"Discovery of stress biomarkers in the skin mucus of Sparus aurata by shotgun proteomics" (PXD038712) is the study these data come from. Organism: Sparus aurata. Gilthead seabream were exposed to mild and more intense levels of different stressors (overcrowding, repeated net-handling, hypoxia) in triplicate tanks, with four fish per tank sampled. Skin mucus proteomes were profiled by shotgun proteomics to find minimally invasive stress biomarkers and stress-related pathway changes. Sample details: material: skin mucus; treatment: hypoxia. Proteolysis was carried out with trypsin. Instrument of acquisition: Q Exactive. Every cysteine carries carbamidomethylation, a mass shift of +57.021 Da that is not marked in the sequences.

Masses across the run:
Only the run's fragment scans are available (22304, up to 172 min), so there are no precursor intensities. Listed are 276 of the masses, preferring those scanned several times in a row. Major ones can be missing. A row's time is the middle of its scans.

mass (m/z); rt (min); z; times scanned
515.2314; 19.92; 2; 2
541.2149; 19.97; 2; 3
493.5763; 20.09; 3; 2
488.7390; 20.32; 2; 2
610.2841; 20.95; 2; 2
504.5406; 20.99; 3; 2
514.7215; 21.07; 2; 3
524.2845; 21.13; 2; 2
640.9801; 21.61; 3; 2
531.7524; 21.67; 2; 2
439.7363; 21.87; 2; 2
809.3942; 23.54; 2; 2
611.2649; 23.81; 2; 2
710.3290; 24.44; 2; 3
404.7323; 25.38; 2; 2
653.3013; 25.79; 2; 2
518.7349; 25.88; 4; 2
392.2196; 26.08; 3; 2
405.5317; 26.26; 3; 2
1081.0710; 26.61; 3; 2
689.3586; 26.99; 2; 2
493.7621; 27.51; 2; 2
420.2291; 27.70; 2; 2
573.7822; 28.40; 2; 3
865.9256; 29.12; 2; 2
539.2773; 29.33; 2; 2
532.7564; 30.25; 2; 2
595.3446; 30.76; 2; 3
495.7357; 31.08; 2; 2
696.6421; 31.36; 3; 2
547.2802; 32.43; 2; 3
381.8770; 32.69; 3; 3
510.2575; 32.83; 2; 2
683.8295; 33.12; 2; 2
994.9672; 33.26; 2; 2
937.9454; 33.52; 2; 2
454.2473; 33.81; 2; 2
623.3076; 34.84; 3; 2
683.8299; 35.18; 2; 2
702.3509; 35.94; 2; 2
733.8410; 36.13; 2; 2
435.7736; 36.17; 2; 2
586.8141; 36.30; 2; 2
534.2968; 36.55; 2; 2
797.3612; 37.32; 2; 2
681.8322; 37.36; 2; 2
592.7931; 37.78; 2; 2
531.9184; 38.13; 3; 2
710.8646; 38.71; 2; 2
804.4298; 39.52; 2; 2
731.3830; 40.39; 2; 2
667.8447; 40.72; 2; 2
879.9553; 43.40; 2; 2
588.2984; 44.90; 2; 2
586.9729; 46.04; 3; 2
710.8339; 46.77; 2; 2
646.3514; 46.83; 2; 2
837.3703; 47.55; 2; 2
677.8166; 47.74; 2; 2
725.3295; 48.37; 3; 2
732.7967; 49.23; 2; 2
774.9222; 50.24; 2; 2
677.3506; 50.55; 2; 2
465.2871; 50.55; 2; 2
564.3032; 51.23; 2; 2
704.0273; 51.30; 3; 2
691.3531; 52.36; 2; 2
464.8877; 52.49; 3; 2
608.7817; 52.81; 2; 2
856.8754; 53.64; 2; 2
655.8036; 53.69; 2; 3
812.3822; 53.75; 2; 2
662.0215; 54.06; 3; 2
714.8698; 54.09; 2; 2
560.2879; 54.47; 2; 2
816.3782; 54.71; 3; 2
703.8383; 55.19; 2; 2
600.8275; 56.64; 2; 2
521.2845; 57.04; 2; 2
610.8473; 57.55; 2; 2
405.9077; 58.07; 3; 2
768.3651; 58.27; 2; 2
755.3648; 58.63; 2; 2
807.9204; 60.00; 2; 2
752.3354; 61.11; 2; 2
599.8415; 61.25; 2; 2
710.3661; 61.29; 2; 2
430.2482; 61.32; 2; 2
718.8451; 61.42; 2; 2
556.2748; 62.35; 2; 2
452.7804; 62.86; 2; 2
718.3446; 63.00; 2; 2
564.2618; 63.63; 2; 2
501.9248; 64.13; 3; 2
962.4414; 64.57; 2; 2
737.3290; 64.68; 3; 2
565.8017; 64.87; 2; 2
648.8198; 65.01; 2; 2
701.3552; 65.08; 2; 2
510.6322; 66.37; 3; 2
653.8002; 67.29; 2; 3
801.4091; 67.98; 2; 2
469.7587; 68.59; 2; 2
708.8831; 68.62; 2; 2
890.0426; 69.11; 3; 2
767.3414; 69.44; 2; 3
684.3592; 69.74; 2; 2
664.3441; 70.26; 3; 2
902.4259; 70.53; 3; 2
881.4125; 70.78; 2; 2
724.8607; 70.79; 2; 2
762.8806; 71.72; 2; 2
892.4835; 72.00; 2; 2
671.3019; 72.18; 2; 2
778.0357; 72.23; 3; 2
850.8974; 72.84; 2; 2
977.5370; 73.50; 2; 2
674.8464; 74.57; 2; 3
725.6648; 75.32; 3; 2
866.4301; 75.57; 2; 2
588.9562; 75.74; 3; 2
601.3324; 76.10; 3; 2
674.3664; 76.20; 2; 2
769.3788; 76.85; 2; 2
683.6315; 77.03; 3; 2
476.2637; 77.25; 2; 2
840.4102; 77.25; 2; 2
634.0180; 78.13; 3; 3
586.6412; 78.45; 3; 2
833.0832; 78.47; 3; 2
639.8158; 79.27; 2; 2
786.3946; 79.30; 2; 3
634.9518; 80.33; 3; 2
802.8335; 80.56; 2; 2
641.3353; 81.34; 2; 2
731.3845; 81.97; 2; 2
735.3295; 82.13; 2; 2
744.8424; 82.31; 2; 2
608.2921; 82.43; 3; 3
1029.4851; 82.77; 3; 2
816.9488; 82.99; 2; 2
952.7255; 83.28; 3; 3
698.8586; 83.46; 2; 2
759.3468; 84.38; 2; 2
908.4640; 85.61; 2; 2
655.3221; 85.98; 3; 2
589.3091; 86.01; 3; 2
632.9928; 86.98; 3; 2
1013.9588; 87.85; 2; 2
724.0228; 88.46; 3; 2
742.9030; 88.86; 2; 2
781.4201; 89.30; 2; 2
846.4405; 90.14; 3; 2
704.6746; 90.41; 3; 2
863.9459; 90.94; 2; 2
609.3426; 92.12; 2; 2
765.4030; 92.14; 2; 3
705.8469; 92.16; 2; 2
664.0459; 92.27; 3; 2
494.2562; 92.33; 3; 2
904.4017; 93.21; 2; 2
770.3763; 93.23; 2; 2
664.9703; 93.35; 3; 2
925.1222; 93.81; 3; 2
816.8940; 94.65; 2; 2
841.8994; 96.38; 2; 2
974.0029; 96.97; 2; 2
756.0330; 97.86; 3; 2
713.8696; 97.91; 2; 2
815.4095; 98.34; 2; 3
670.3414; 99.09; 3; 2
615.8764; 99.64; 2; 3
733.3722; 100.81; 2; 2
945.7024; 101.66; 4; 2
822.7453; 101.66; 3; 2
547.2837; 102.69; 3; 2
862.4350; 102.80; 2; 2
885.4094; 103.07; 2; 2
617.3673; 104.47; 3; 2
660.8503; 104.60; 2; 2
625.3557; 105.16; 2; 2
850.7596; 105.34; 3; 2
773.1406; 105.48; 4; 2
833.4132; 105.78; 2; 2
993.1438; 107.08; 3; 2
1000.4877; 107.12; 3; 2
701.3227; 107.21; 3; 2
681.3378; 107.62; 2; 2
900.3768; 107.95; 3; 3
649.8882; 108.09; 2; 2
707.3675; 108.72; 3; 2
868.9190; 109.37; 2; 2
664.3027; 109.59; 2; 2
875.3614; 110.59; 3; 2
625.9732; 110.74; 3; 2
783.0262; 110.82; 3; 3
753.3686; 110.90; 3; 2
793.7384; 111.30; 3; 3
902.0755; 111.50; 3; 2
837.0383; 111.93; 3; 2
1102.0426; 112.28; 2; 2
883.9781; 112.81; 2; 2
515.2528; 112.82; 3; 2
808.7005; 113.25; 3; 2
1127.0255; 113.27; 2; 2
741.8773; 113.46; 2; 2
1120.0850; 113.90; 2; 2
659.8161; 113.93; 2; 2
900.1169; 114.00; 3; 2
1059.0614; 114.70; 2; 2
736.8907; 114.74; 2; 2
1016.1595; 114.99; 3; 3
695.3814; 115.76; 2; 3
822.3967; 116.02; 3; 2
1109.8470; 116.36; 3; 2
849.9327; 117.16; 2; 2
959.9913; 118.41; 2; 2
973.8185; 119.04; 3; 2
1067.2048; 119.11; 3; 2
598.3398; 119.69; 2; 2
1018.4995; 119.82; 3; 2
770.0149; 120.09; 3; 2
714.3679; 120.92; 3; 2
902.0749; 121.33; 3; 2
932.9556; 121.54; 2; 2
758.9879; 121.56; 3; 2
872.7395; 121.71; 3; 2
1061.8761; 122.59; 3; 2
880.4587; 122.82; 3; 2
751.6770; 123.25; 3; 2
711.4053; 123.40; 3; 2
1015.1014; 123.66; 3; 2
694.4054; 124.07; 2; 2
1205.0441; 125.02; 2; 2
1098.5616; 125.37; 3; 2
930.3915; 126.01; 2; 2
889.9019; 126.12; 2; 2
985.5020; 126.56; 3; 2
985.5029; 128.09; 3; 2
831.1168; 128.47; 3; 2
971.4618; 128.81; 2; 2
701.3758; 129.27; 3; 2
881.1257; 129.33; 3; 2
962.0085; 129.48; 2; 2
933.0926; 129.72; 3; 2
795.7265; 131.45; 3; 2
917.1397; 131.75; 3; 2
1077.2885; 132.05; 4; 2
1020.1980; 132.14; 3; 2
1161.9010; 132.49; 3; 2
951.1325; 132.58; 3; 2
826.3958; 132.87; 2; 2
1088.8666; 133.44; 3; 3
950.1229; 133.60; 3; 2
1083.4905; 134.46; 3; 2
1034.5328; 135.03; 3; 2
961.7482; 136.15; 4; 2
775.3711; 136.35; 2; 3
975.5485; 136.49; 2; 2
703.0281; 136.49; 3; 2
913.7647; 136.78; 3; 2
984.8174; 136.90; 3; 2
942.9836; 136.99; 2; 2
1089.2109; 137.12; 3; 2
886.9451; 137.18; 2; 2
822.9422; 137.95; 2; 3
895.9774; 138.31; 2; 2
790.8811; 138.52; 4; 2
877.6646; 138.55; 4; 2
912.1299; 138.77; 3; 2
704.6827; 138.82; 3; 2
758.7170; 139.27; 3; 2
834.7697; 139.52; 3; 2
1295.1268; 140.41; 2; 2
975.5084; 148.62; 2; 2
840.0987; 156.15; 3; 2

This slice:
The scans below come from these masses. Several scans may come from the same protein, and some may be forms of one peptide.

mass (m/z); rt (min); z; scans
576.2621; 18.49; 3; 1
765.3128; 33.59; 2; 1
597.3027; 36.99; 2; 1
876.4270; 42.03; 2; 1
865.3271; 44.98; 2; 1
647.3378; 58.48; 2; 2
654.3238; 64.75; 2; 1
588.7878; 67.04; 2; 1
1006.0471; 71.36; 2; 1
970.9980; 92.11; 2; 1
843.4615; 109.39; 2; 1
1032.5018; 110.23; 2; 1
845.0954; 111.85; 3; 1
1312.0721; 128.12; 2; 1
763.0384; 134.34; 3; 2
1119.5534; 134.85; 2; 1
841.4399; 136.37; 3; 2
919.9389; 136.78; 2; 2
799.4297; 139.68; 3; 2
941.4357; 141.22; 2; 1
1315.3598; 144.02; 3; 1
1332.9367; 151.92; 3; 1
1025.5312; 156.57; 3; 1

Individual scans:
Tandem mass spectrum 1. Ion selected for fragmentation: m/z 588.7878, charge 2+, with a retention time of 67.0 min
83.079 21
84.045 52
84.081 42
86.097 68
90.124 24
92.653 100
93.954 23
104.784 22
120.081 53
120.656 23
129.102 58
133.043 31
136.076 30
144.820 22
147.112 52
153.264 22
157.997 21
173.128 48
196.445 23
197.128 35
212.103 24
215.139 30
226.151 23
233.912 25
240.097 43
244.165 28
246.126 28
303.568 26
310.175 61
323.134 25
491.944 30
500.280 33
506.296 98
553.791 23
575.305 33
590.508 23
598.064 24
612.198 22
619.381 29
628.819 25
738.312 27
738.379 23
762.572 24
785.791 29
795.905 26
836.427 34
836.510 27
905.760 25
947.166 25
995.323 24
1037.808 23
Peak labels:
- y1, 147.112
- y2, 310.175
- y4, 506.296
- y5, 619.381
- y7, 836.427
- b2, 240.097
- y1-18, 129.102
- b3-18, 323.134
- a1, 84.045
- a2, 212.103
- imm. K-17, 84.081
- imm. L/I, 86.097
- imm. C(cam), 133.043
- imm. Y, 136.076
Rank 1: (-17.03)-QQTGCLPVYK (confidence 99%)
From: Septin-type G domain-containing protein (A0A671X106)

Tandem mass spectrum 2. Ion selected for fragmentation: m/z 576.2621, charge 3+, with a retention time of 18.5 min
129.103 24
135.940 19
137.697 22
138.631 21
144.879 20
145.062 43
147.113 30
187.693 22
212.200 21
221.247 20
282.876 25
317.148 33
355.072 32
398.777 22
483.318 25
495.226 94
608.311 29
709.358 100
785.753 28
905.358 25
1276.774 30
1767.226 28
Peak labels:
- y1, 147.113
- y4, 495.226
- y5, 608.311
- y6, 709.358
- b2, 145.062
- b4, 317.148
- y1-18, 129.103
Rank 1: GSATTHM(+15.99)STQTISCTK (confidence 90%)
From: Fibrinogen alpha chain (fga, A0A671UFZ0)

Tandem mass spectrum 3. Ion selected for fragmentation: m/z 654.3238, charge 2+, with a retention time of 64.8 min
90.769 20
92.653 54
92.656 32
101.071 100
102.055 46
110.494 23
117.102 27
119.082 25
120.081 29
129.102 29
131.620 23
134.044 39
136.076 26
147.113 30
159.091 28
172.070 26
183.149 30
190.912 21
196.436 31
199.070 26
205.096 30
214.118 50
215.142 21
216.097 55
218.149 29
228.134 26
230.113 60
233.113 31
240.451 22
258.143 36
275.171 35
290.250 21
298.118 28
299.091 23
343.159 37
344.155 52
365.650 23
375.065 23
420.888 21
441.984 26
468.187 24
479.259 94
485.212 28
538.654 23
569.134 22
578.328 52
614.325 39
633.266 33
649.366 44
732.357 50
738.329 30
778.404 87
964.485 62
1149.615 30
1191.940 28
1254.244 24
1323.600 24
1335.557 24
Peak labels:
- y1, 147.113
- y2, 275.171
- y4, 479.259
- y5, 578.328
- y6, 649.366
- y7, 778.404
- y8, 964.485
- b2, 216.097
- b3, 344.155
- y1-18, 129.102
- y2-17, 258.143
- b2-17, 199.070
- int. AVG, 228.134
- imm. Q, 101.071
- imm. E, 102.055
- imm. F, 120.081
- imm. W, 159.091
Rank 1: TNQWEAVGFQK (confidence 99%)
From: Complement C3-like (LOC115582874, A0A671YQN5)

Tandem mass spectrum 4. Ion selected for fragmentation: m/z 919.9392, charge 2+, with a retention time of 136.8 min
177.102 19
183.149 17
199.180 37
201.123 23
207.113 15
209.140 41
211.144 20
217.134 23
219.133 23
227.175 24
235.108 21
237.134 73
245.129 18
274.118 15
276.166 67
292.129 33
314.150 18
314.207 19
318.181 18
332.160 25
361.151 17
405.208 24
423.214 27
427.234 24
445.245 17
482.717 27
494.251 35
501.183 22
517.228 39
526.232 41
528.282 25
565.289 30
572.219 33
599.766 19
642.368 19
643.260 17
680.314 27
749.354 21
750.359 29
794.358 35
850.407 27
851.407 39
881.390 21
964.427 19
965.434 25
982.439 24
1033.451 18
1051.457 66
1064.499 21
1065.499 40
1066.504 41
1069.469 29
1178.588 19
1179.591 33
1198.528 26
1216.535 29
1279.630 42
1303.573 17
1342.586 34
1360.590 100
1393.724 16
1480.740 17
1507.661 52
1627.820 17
Peak labels:
- y2, 219.133
- b2, 237.134
- b3, 423.214
- b4, 494.251
- b5, 565.289
- b6, 680.314
- b7, 794.358
- b8, 881.390
- b9, 982.439
- b10, 1069.469
- b11, 1216.535
- b12, 1303.573
- b13, 1360.590
- b14, 1507.661
- y2-18, 201.123
- y3-18, 314.207
- b9-18, 964.427
- b9-18^2, 482.717
- b10-18, 1051.457
- b10-18^2, 526.232
- b11-18, 1198.528
- b11-18^2, 599.766
- b13-18, 1342.586
- a2, 209.140
- int. LL-28, 199.180
- int. SF-28, 207.113
- int. LL, 227.175
- int. SF, 235.108
- int. FSG-18, 274.118
- int. FSG, 292.129
- int. GFL, 318.181
Rank 1: HVWAADNSTSFSGFLLS (confidence 99%)
From: Complement C1q-like protein 4 (LOC115589661, A0A671VX03)

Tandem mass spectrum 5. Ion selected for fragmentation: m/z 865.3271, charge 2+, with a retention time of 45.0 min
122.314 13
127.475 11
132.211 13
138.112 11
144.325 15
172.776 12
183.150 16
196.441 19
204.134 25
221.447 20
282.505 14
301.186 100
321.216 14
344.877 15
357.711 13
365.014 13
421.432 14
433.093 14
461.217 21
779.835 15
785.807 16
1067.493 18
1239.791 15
Peak labels:
- y2, 204.134
- y3, 301.186
- y4, 461.217
Rank 1: CSAMGSDGNCTQCPGK (confidence 60%)
From: Uncharacterized LOC115571917 (LOC115572035, A0A671UNH8), if the peptide is right

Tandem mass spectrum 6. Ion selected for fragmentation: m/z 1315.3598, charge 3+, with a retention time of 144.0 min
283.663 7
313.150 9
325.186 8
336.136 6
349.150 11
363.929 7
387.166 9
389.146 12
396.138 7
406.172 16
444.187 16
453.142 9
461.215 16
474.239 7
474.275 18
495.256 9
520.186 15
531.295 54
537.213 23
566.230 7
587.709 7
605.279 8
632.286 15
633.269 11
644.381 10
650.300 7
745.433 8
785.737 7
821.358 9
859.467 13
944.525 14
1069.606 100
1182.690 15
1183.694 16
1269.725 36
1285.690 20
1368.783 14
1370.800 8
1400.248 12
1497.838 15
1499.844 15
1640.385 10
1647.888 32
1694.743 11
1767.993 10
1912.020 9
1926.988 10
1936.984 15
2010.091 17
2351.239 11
Peak labels:
- y4, 474.275
- y5, 531.295
- y6, 644.381
- y7, 745.433
- y8, 859.467
- y10, 1069.606
- y11, 1182.690
- y12, 1269.725
- y13, 1368.783
- y14, 1497.838
- y19, 2010.091
- y22, 2351.239
- y26^2, 1400.248
- y31^2, 1647.888
- b3, 349.150
- b4, 406.172
- b5, 537.213
- b6, 650.300
- b4-17, 389.146
- b5-17, 520.186
- b6-18, 632.286
- b6-17, 633.269
- int. PSQ, 313.150
- int. PIN, 325.186
- int. FGM, 336.136
- int. MPSQ, 444.187
- y11 isotope, 1183.694
Rank 1: NSFGMIPTSPLPIHTPLMPSQSIEVSLPINTIGPVMK (confidence 90%)
From: AP complex subunit beta (AP2B1, A0A671WDN0)

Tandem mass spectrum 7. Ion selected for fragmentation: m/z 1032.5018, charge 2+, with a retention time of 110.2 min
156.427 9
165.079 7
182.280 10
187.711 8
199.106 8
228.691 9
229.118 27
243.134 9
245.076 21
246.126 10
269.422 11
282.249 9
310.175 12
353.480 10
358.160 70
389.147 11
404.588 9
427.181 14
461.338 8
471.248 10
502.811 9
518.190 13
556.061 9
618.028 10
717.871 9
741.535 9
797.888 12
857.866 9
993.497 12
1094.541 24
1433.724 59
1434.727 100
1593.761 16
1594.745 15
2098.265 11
Peak labels:
- y2, 310.175
- y8, 993.497
- y9, 1094.541
- y12, 1433.724
- y13, 1593.761
- b2, 229.118
- b3, 358.160
- b4, 471.248
- int. DEIC, 518.190
- y12 isotope, 1434.727
Rank 1: IDEICPEITDNLQNVYK (confidence 90%)
From: Interferon-induced protein 44-like (LOC115574114, A0A671TXC7)

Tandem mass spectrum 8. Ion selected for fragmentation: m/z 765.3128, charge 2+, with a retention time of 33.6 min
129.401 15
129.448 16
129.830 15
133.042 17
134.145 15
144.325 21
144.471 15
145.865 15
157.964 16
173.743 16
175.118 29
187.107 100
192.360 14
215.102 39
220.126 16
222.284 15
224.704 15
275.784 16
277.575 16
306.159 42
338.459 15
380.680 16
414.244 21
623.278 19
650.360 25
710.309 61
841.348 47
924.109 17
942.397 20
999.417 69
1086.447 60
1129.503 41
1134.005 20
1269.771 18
Peak labels:
- y1, 175.118
- y2, 306.159
- y5, 623.278
- y6, 710.309
- y7, 841.348
- y8, 942.397
- y9, 999.417
- y10, 1086.447
- b2, 215.102
- a2, 187.107
Rank 1: DVDNSGTMSSTEMR (confidence 99%)
From: Calpain-2 catalytic subunit (CAPN2, A0A671TE09)

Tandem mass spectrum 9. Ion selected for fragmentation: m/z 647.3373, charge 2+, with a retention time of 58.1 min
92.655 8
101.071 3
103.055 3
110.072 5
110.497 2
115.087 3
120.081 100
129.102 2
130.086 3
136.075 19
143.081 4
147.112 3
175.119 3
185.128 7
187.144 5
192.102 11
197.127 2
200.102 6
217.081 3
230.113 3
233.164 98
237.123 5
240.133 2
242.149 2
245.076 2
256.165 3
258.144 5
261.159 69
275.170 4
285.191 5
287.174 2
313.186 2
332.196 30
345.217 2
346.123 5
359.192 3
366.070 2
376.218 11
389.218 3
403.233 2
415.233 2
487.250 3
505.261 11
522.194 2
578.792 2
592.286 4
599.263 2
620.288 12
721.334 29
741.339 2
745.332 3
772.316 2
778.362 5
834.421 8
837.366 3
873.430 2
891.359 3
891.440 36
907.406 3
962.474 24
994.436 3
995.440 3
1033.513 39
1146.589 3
Peak labels:
- y1, 147.112
- y2, 275.170
- y3, 376.218
- y4, 505.261
- y5, 620.288
- y6, 721.334
- y7, 834.421
- y8, 891.440
- y9, 962.474
- y10, 1033.513
- y11, 1146.589
- b2, 261.159
- b3, 332.196
- b4, 403.233
- y1-18, 129.102
- y1-17, 130.086
- y2-17, 258.144
- y3-17, 359.192
- y4-18, 487.250
- y8-18, 873.430
- a2, 233.164
- int. AA-28, 115.087
- int. AA, 143.081
- int. LA, 185.128
- int. AAG, 200.102
- int. TD, 217.081
- int. TQ, 230.113
- int. AGL, 242.149
- int. DE, 245.076
- int. LAA, 256.165
- int. LAAG, 313.186
- int. TDE, 346.123
- imm. Q, 101.071
- imm. F, 120.081
Rank 1: FLAAGLTDETQK (confidence 99%)
From: Uncharacterized LOC115571917 (LOC115572035, A0A671UNH8)
Probably co-isolated: YTIQDEGHSEWASCVR/3 at m/z 646.62, with y1 175.119, y5 592.286, y6 778.362, y7 907.406, y8 994.436

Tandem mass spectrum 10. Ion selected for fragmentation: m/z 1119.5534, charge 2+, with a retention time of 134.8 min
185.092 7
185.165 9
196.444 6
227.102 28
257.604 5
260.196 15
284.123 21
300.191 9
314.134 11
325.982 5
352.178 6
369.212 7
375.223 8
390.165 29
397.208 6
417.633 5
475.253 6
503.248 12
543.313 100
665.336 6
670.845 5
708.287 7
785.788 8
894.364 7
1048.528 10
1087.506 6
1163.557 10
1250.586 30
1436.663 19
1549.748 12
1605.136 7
Peak labels:
- y2, 260.196
- y3, 375.223
- y5, 543.313
- y9, 1048.528
- y10, 1163.557
- y11, 1250.586
- y12, 1436.663
- y13, 1549.748
- b3, 300.191
- a2, 185.165
- int. SP, 185.092
- int. PE, 227.102
- int. PAD, 284.123
- int. SPE, 314.134
- int. PEY, 390.165
- int. PADI, 397.208
- int. PEYL, 503.248
Rank 1: VLSPEYLWSDYDQVPADIK (confidence 99%)
From: Globoside alpha-1,3-N-acetylgalactosaminyltransferase 1-like (LOC115580400, A0A671YBV5)

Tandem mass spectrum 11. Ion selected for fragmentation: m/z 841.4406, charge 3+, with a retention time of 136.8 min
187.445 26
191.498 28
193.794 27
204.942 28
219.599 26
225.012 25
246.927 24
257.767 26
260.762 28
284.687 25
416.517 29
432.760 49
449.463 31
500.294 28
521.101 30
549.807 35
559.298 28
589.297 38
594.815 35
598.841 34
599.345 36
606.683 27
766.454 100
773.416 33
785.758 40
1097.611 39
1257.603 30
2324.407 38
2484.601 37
Peak labels:
- y5, 589.297
- y7, 773.416
- b7, 766.454
- b10, 1097.611
- b11^2, 598.841
- b11^2 isotope, 599.345
Rank 1: RLPALTNPYAVAMTSYALAQENK (confidence 60%)
From: Complement C3-like (LOC115582874, A0A671YQN5), if the peptide is right

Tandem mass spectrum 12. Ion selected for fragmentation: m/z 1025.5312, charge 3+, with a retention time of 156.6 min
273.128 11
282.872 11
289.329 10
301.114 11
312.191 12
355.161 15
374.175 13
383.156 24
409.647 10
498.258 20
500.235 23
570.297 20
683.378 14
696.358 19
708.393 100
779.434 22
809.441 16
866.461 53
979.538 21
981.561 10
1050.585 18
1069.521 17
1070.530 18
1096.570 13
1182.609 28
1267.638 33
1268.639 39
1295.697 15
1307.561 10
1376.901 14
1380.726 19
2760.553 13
Peak labels:
- y4, 498.258
- y6, 708.393
- y7, 779.434
- y8, 866.461
- y9, 979.538
- y10, 1050.585
- y12, 1267.638
- y13, 1380.726
- b5, 500.235
- b7, 696.358
- b8, 809.441
- b10, 1069.521
- b11, 1182.609
- b12, 1295.697
- b4-18, 383.156
- int. GQD, 301.114
- int. PLT, 312.191
- int. IME, 374.175
- int. PVIME, 570.297
- int. PVIMEI, 683.378
- b10 isotope, 1070.530
- y12 isotope, 1268.639
Rank 1: EN(+0.98)GVVPVIMEILGQDVLGCALSAPLTSYK (confidence 80%)
From: Leucine--tRNA ligase, cytoplasmic (LARS1, A0A671UWT6), if the peptide is right

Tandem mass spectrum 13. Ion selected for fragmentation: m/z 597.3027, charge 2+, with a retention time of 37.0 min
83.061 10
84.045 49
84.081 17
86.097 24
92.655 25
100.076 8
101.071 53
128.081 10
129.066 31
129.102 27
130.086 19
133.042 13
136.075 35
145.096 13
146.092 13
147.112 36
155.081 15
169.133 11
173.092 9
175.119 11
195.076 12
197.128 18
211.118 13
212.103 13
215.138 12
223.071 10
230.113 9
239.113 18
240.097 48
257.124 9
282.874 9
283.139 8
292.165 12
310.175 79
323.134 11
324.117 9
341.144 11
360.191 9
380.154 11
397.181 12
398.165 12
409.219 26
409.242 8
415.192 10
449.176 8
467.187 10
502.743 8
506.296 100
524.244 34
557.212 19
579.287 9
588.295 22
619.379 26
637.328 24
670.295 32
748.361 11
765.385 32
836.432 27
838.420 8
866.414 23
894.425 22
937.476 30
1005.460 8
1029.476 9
Relative to scan 1, this peptide measures about 17.03 Da heavier. The peaks in common include scan 1's y1, y2, y4, y5 and y7. Shifted by that mass: scan 1's b2 to 257.124.
Peak labels:
- y1, 147.112
- y2, 310.175
- y3, 409.242
- y4, 506.296
- y5, 619.379
- y7, 836.432
- y8, 937.476
- b2, 257.124
- b4, 415.192
- y1-18, 129.102
- y1-17, 130.086
- y2-18, 292.165
- b2-18, 239.113
- b2-17, 240.097
- b3-17, 341.144
- b4-18, 397.181
- b4-17, 398.165
- b5-18, 557.212
- b6-18, 670.295
- b8-18, 866.414
- b9-18, 1029.476
- a1, 101.071
- prec-18^2, 588.295
- int. PV-28, 169.133
- int. PV, 197.128
- int. QT-18, 212.103
- int. QT, 230.113
- int. PVY, 360.191
- imm. Q-17, 84.045
- imm. K-17, 84.081
- imm. L/I, 86.097
- imm. C(cam), 133.042
- imm. Y, 136.075
Rank 1: QQTGCLPVYK (confidence 99%)
From: Septin-type G domain-containing protein (A0A671X106)
Probably co-isolated: ATQEQIDSFR/2 at m/z 597.79, with b2 173.092, y1 175.119, y3 409.219, y4 524.244, y5 637.328, y6 765.385, y7 894.425

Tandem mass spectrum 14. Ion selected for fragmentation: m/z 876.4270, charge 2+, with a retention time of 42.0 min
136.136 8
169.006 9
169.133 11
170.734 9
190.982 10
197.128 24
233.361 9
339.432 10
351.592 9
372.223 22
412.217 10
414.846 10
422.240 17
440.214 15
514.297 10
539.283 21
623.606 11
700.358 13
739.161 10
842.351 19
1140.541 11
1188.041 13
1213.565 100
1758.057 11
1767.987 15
Peak labels:
- y4, 372.223
- y6, 514.297
- y8, 700.358
- y13, 1213.565
- b5, 440.214
- b6, 539.283
- a5, 412.217
- int. PV-28, 169.133
- int. PV, 197.128
Rank 1: GDAPVVPGETEGEAAPAGK (confidence 90%)
From: WD repeat-containing protein 3 (WDR3, A0A671UE18)

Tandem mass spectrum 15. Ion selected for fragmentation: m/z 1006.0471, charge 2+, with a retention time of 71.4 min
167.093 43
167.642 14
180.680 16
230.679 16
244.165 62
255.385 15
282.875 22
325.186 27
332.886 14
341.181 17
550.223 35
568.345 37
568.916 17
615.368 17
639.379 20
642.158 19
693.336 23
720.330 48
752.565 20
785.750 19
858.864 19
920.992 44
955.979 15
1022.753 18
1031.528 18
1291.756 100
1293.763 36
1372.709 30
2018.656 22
Peak labels:
- y11, 1291.756
- b6, 720.330
Rank 1: EVFLACPSGRRPRGRPR (confidence 60%)
From: Reverse transcriptase domain-containing protein (A0A671XE74), if the peptide is right

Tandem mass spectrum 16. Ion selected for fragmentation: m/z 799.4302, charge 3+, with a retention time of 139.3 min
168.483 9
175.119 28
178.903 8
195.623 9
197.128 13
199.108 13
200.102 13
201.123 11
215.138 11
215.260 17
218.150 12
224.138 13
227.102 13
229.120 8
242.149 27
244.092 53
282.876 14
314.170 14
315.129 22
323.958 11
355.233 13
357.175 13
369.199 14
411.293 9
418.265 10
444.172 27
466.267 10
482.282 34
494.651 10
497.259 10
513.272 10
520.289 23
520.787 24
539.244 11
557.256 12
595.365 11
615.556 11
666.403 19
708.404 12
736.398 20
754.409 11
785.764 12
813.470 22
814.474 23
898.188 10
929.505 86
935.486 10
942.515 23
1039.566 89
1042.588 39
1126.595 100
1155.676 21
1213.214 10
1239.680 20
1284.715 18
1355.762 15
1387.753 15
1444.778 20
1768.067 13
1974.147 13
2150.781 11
Peak labels:
- y1, 175.119
- y3, 369.199
- y4, 482.282
- y5, 595.365
- y6, 666.403
- y7, 813.470
- y8, 942.515
- y9, 1039.566
- y9^2, 520.289
- y10, 1126.595
- y11, 1239.680
- b2, 242.149
- b3, 355.233
- b7, 754.409
- b2-18, 224.138
- b4-17, 466.267
- b7-18, 736.398
- b9-18, 935.486
- int. PE-28, 199.108
- int. AQ, 200.102
- int. IS, 201.123
- int. PE, 227.102
- int. QD, 244.092
- int. LQD, 357.175
- y9^2 isotope, 520.787
- y7 isotope, 814.474
Rank 1: QLLQDGVAQGFISPEFALLGHR (confidence 99%)
From: Peptidoglycan recognition protein 5 (pglyrp5, A0A671V1U8)

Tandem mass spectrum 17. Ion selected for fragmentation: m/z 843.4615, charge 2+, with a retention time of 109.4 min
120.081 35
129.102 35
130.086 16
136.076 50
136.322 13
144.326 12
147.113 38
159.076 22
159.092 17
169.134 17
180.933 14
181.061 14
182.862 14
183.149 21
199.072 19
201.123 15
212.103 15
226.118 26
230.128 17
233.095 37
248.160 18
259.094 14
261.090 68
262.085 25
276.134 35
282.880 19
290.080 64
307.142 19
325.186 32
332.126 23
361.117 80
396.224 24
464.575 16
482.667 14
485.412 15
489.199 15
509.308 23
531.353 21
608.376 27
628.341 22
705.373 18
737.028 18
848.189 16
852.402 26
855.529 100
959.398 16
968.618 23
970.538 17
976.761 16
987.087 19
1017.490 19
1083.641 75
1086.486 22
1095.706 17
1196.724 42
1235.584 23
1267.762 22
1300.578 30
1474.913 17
Peak labels:
- y1, 147.113
- y2, 248.160
- y5, 531.353
- y8, 855.529
- y9, 968.618
- y10, 1083.641
- y11, 1196.724
- y12, 1267.762
- b2, 261.090
- b3, 332.126
- y1-18, 129.102
- y1-17, 130.086
- a2, 233.095
- int. PQV, 325.186
- int. PQVA, 396.224
- int. PQVAI, 509.308
- int. PQVAIV, 608.376
Rank 1: MEASALDIPQVAIVTK (confidence 99%)
From: Interferon-induced protein 44-like (LOC115574114, A0A671TXC7)

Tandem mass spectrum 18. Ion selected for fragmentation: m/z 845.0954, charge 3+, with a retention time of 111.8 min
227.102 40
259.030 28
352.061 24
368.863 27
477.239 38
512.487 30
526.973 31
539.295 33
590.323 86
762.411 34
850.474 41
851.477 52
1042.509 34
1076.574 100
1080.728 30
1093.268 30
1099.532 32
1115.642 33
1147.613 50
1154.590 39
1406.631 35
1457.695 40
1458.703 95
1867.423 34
Peak labels:
- y5, 477.239
- y6, 590.323
- y8, 850.474
- y10, 1076.574
- b10, 1154.590
- b13, 1457.695
Rank 1: GVSWQRPTELTSDPEFIISGASR (confidence 60%)
From: Calpain-2 catalytic subunit (CAPN2, A0A671TE09), if the peptide is right

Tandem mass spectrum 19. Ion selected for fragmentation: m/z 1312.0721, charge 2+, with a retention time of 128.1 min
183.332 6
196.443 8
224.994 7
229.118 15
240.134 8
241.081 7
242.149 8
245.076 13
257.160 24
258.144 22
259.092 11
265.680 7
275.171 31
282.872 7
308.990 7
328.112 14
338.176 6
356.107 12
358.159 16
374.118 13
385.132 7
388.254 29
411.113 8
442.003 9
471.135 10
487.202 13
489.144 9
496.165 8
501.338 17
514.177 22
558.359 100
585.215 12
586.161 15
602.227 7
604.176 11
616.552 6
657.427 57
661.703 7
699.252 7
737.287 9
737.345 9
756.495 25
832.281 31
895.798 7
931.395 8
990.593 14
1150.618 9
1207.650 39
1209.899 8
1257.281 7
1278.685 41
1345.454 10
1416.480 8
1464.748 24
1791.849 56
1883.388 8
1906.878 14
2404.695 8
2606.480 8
Peak labels:
- y2, 275.171
- y3, 388.254
- y4, 501.338
- y5, 558.359
- y6, 657.427
- y7, 756.495
- y9, 990.593
- y10, 1150.618
- y11, 1207.650
- y12, 1278.685
- y14, 1464.748
- y17, 1791.849
- y18, 1906.878
- b2, 229.118
- b3, 358.159
- b4, 487.202
- b5, 602.227
- b7, 832.281
- b12, 1345.454
- b13, 1416.480
- y2-18, 257.160
- y2-17, 258.144
- int. EE-18, 241.081
- int. IQ, 242.149
- int. DE, 245.076
- int. EE, 259.092
- int. DDP, 328.112
- int. DEE-18, 356.107
- int. DEE, 374.118
- int. PDDG, 385.132
- int. DEED, 489.144
- int. PDDGE, 514.177
- int. PDDGEA, 585.215
Rank 1: LDEEDDDPDDGEAGCSFVVGLIQK (confidence 99%)
From: Calpain-2 catalytic subunit (CAPN2, A0A671TE09)

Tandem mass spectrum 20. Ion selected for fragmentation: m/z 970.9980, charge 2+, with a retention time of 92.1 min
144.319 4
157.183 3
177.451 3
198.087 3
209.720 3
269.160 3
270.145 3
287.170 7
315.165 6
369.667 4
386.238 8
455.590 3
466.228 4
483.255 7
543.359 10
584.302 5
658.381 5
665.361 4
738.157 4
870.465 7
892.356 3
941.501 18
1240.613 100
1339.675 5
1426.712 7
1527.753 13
Peak labels:
- y5, 543.359
- y6, 658.381
- y8, 870.465
- y9, 941.501
- y12, 1240.613
- y13, 1339.675
- y14, 1426.712
- y15, 1527.753
- b4, 315.165
- b3-18, 198.087
- b7-18, 584.302
- a4, 287.170
Rank 1: GTGVVTSVPSDAPDDIAALR (confidence 90%)
From: Leucine--tRNA ligase, cytoplasmic (LARS1, A0A671UWT6)

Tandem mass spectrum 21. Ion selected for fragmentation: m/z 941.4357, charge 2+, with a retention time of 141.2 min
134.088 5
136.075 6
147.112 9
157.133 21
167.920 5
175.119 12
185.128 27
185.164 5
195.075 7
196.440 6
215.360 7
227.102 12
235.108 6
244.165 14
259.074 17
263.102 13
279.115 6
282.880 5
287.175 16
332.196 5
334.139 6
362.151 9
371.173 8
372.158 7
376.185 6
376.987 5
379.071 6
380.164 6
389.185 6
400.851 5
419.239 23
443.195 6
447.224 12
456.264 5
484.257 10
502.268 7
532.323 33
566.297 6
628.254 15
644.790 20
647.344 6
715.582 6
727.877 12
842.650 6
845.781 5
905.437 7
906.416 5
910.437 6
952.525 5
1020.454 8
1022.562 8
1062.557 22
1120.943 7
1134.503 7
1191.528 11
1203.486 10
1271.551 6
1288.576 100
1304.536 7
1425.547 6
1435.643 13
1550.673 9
Peak labels:
- y1, 175.119
- y3, 419.239
- y4, 532.323
- y5, 647.344
- y7, 905.437
- y8, 1020.454
- y9, 1134.503
- y10, 1191.528
- y11, 1288.576
- y11^2, 644.790
- y12, 1435.643
- y13, 1550.673
- b2, 185.128
- b3, 332.196
- b4, 447.224
- y11-17, 1271.551
- a2, 157.133
- int. FD-28, 235.108
- int. FD, 263.102
- int. LFD, 376.185
Rank 1: ALFDFPGNDEEDLPFR (confidence 99%)
From: Adapter molecule crk (CRK, A0A671VWD4)

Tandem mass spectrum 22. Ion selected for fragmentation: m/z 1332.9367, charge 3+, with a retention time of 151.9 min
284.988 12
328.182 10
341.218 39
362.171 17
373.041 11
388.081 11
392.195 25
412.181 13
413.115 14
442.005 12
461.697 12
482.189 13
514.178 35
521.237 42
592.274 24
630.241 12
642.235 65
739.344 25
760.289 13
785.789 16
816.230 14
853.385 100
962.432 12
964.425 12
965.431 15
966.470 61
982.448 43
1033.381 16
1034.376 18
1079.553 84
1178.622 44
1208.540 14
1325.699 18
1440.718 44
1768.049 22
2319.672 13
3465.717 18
Peak labels:
- y3, 392.195
- y4, 521.237
- y5, 592.274
- y6, 739.344
- y7, 853.385
- y8, 966.470
- y9, 1079.553
- y10, 1178.622
- y11, 1325.699
- y12, 1440.718
- b3, 341.218
- b9, 982.448
- b11, 1208.540
- int. DFV, 362.171
- int. GEQP, 412.181
- int. PDDGE, 514.178
- int. PDDGEQ, 642.235
Rank 1: NILPDDGEQPEGSEEMTGDINDSIDFVLLNFAEMNK (confidence 90%)
From: Vacuolar protein sorting-associated protein 35 (VPS35, A0A671U9A4)

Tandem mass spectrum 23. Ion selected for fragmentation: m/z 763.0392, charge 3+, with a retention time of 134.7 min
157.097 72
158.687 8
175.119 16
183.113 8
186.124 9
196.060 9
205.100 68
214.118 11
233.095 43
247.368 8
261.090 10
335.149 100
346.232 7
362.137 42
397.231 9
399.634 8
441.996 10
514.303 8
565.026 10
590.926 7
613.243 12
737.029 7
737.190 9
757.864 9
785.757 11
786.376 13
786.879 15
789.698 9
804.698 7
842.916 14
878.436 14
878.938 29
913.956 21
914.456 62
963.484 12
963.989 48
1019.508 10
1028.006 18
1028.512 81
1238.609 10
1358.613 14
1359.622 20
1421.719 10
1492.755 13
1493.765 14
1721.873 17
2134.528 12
Peak labels:
- y1, 175.119
- y2, 335.149
- y4, 613.243
- y11, 1358.613
- y12^2, 757.864
- y13^2, 786.376
- y14^2, 842.916
- y15^2, 878.436
- y16^2, 913.956
- y17^2, 963.484
- y18^2, 1028.006
- b2, 233.095
- b3, 362.137
- a2, 205.100
- int. ME, 261.090
- y13^2 isotope, 786.879
- y15^2 isotope, 878.938
- y11 isotope, 1359.622
Rank 1: TMEVAALGRPFSLGMLYDCR (confidence 99%)
From: Uncharacterized LOC115571917 (LOC115572035, A0A671UNH8)

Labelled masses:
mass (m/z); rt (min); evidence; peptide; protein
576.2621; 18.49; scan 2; GSATTHM(+15.99)STQTISCTK; fga
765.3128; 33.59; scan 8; DVDNSGTMSSTEMR; CAPN2
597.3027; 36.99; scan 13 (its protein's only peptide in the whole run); QQTGCLPVYK; Septin-type G domain-containing protein (A0A671X106) (rests on one peptide)
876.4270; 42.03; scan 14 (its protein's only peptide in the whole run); GDAPVVPGETEGEAAPAGK; WDR3 (rests on one peptide)
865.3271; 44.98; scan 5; CSAMGSDGNCTQCPGK (uncertain); Uncharacterized LOC115571917 (A0A671UNH8), if the peptide is right
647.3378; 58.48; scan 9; FLAAGLTDETQK; Uncharacterized LOC115571917 (A0A671UNH8)
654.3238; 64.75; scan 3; TNQWEAVGFQK; Complement C3-like (A0A671YQN5)
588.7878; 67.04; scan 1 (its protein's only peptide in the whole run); (-17.03)-QQTGCLPVYK; Septin-type G domain-containing protein (A0A671X106) (rests on one peptide)
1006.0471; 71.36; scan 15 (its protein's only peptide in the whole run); EVFLACPSGRRPRGRPR (uncertain); Reverse transcriptase domain-containing protein (A0A671XE74), if the peptide is right (rests on one peptide)
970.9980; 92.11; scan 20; GTGVVTSVPSDAPDDIAALR; LARS1
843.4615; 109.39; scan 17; MEASALDIPQVAIVTK; Interferon-induced protein 44-like (A0A671TXC7)
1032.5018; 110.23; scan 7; IDEICPEITDNLQNVYK; Interferon-induced protein 44-like (A0A671TXC7)
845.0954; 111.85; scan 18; GVSWQRPTELTSDPEFIISGASR (uncertain); CAPN2, if the peptide is right
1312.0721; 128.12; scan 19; LDEEDDDPDDGEAGCSFVVGLIQK; CAPN2
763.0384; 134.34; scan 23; TMEVAALGRPFSLGMLYDCR; Uncharacterized LOC115571917 (A0A671UNH8)
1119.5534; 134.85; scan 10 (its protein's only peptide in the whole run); VLSPEYLWSDYDQVPADIK; Globoside alpha-1,3-N-acetylgalactosaminyltransferase 1-like (A0A671YBV5) (rests on one peptide)
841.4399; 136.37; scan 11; RLPALTNPYAVAMTSYALAQENK (uncertain); Complement C3-like (A0A671YQN5), if the peptide is right
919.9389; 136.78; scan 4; HVWAADNSTSFSGFLLS; Complement C1q-like protein 4 (A0A671VX03)
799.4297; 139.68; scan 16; QLLQDGVAQGFISPEFALLGHR; pglyrp5
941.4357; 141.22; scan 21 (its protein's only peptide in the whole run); ALFDFPGNDEEDLPFR; CRK (rests on one peptide)
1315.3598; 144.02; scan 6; NSFGMIPTSPLPIHTPLMPSQSIEVSLPINTIGPVMK; AP2B1
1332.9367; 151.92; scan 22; NILPDDGEQPEGSEEMTGDINDSIDFVLLNFAEMNK; VPS35
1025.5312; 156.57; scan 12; EN(+0.98)GVVPVIMEILGQDVLGCALSAPLTSYK (uncertain); LARS1, if the peptide is right

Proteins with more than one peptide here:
- Scans 7 and 17: 2 peptides of Interferon-induced protein 44-like (LOC115574114, A0A671TXC7). These scans cover residues 173-205 of its 276 residues.
- Scans 8 and 19: 2 peptides of Calpain-2 catalytic subunit (CAPN2, A0A671TE09). These scans cover residues 392-415 and 612-625 of its 691 residues. Scan 18 may belong here too.
- Scans 9 and 23: 2 peptides of Uncharacterized LOC115571917 (LOC115572035, A0A671UNH8). These scans cover residues 8-27 and 481-492 of its 1224 residues. Scan 5 may belong here too.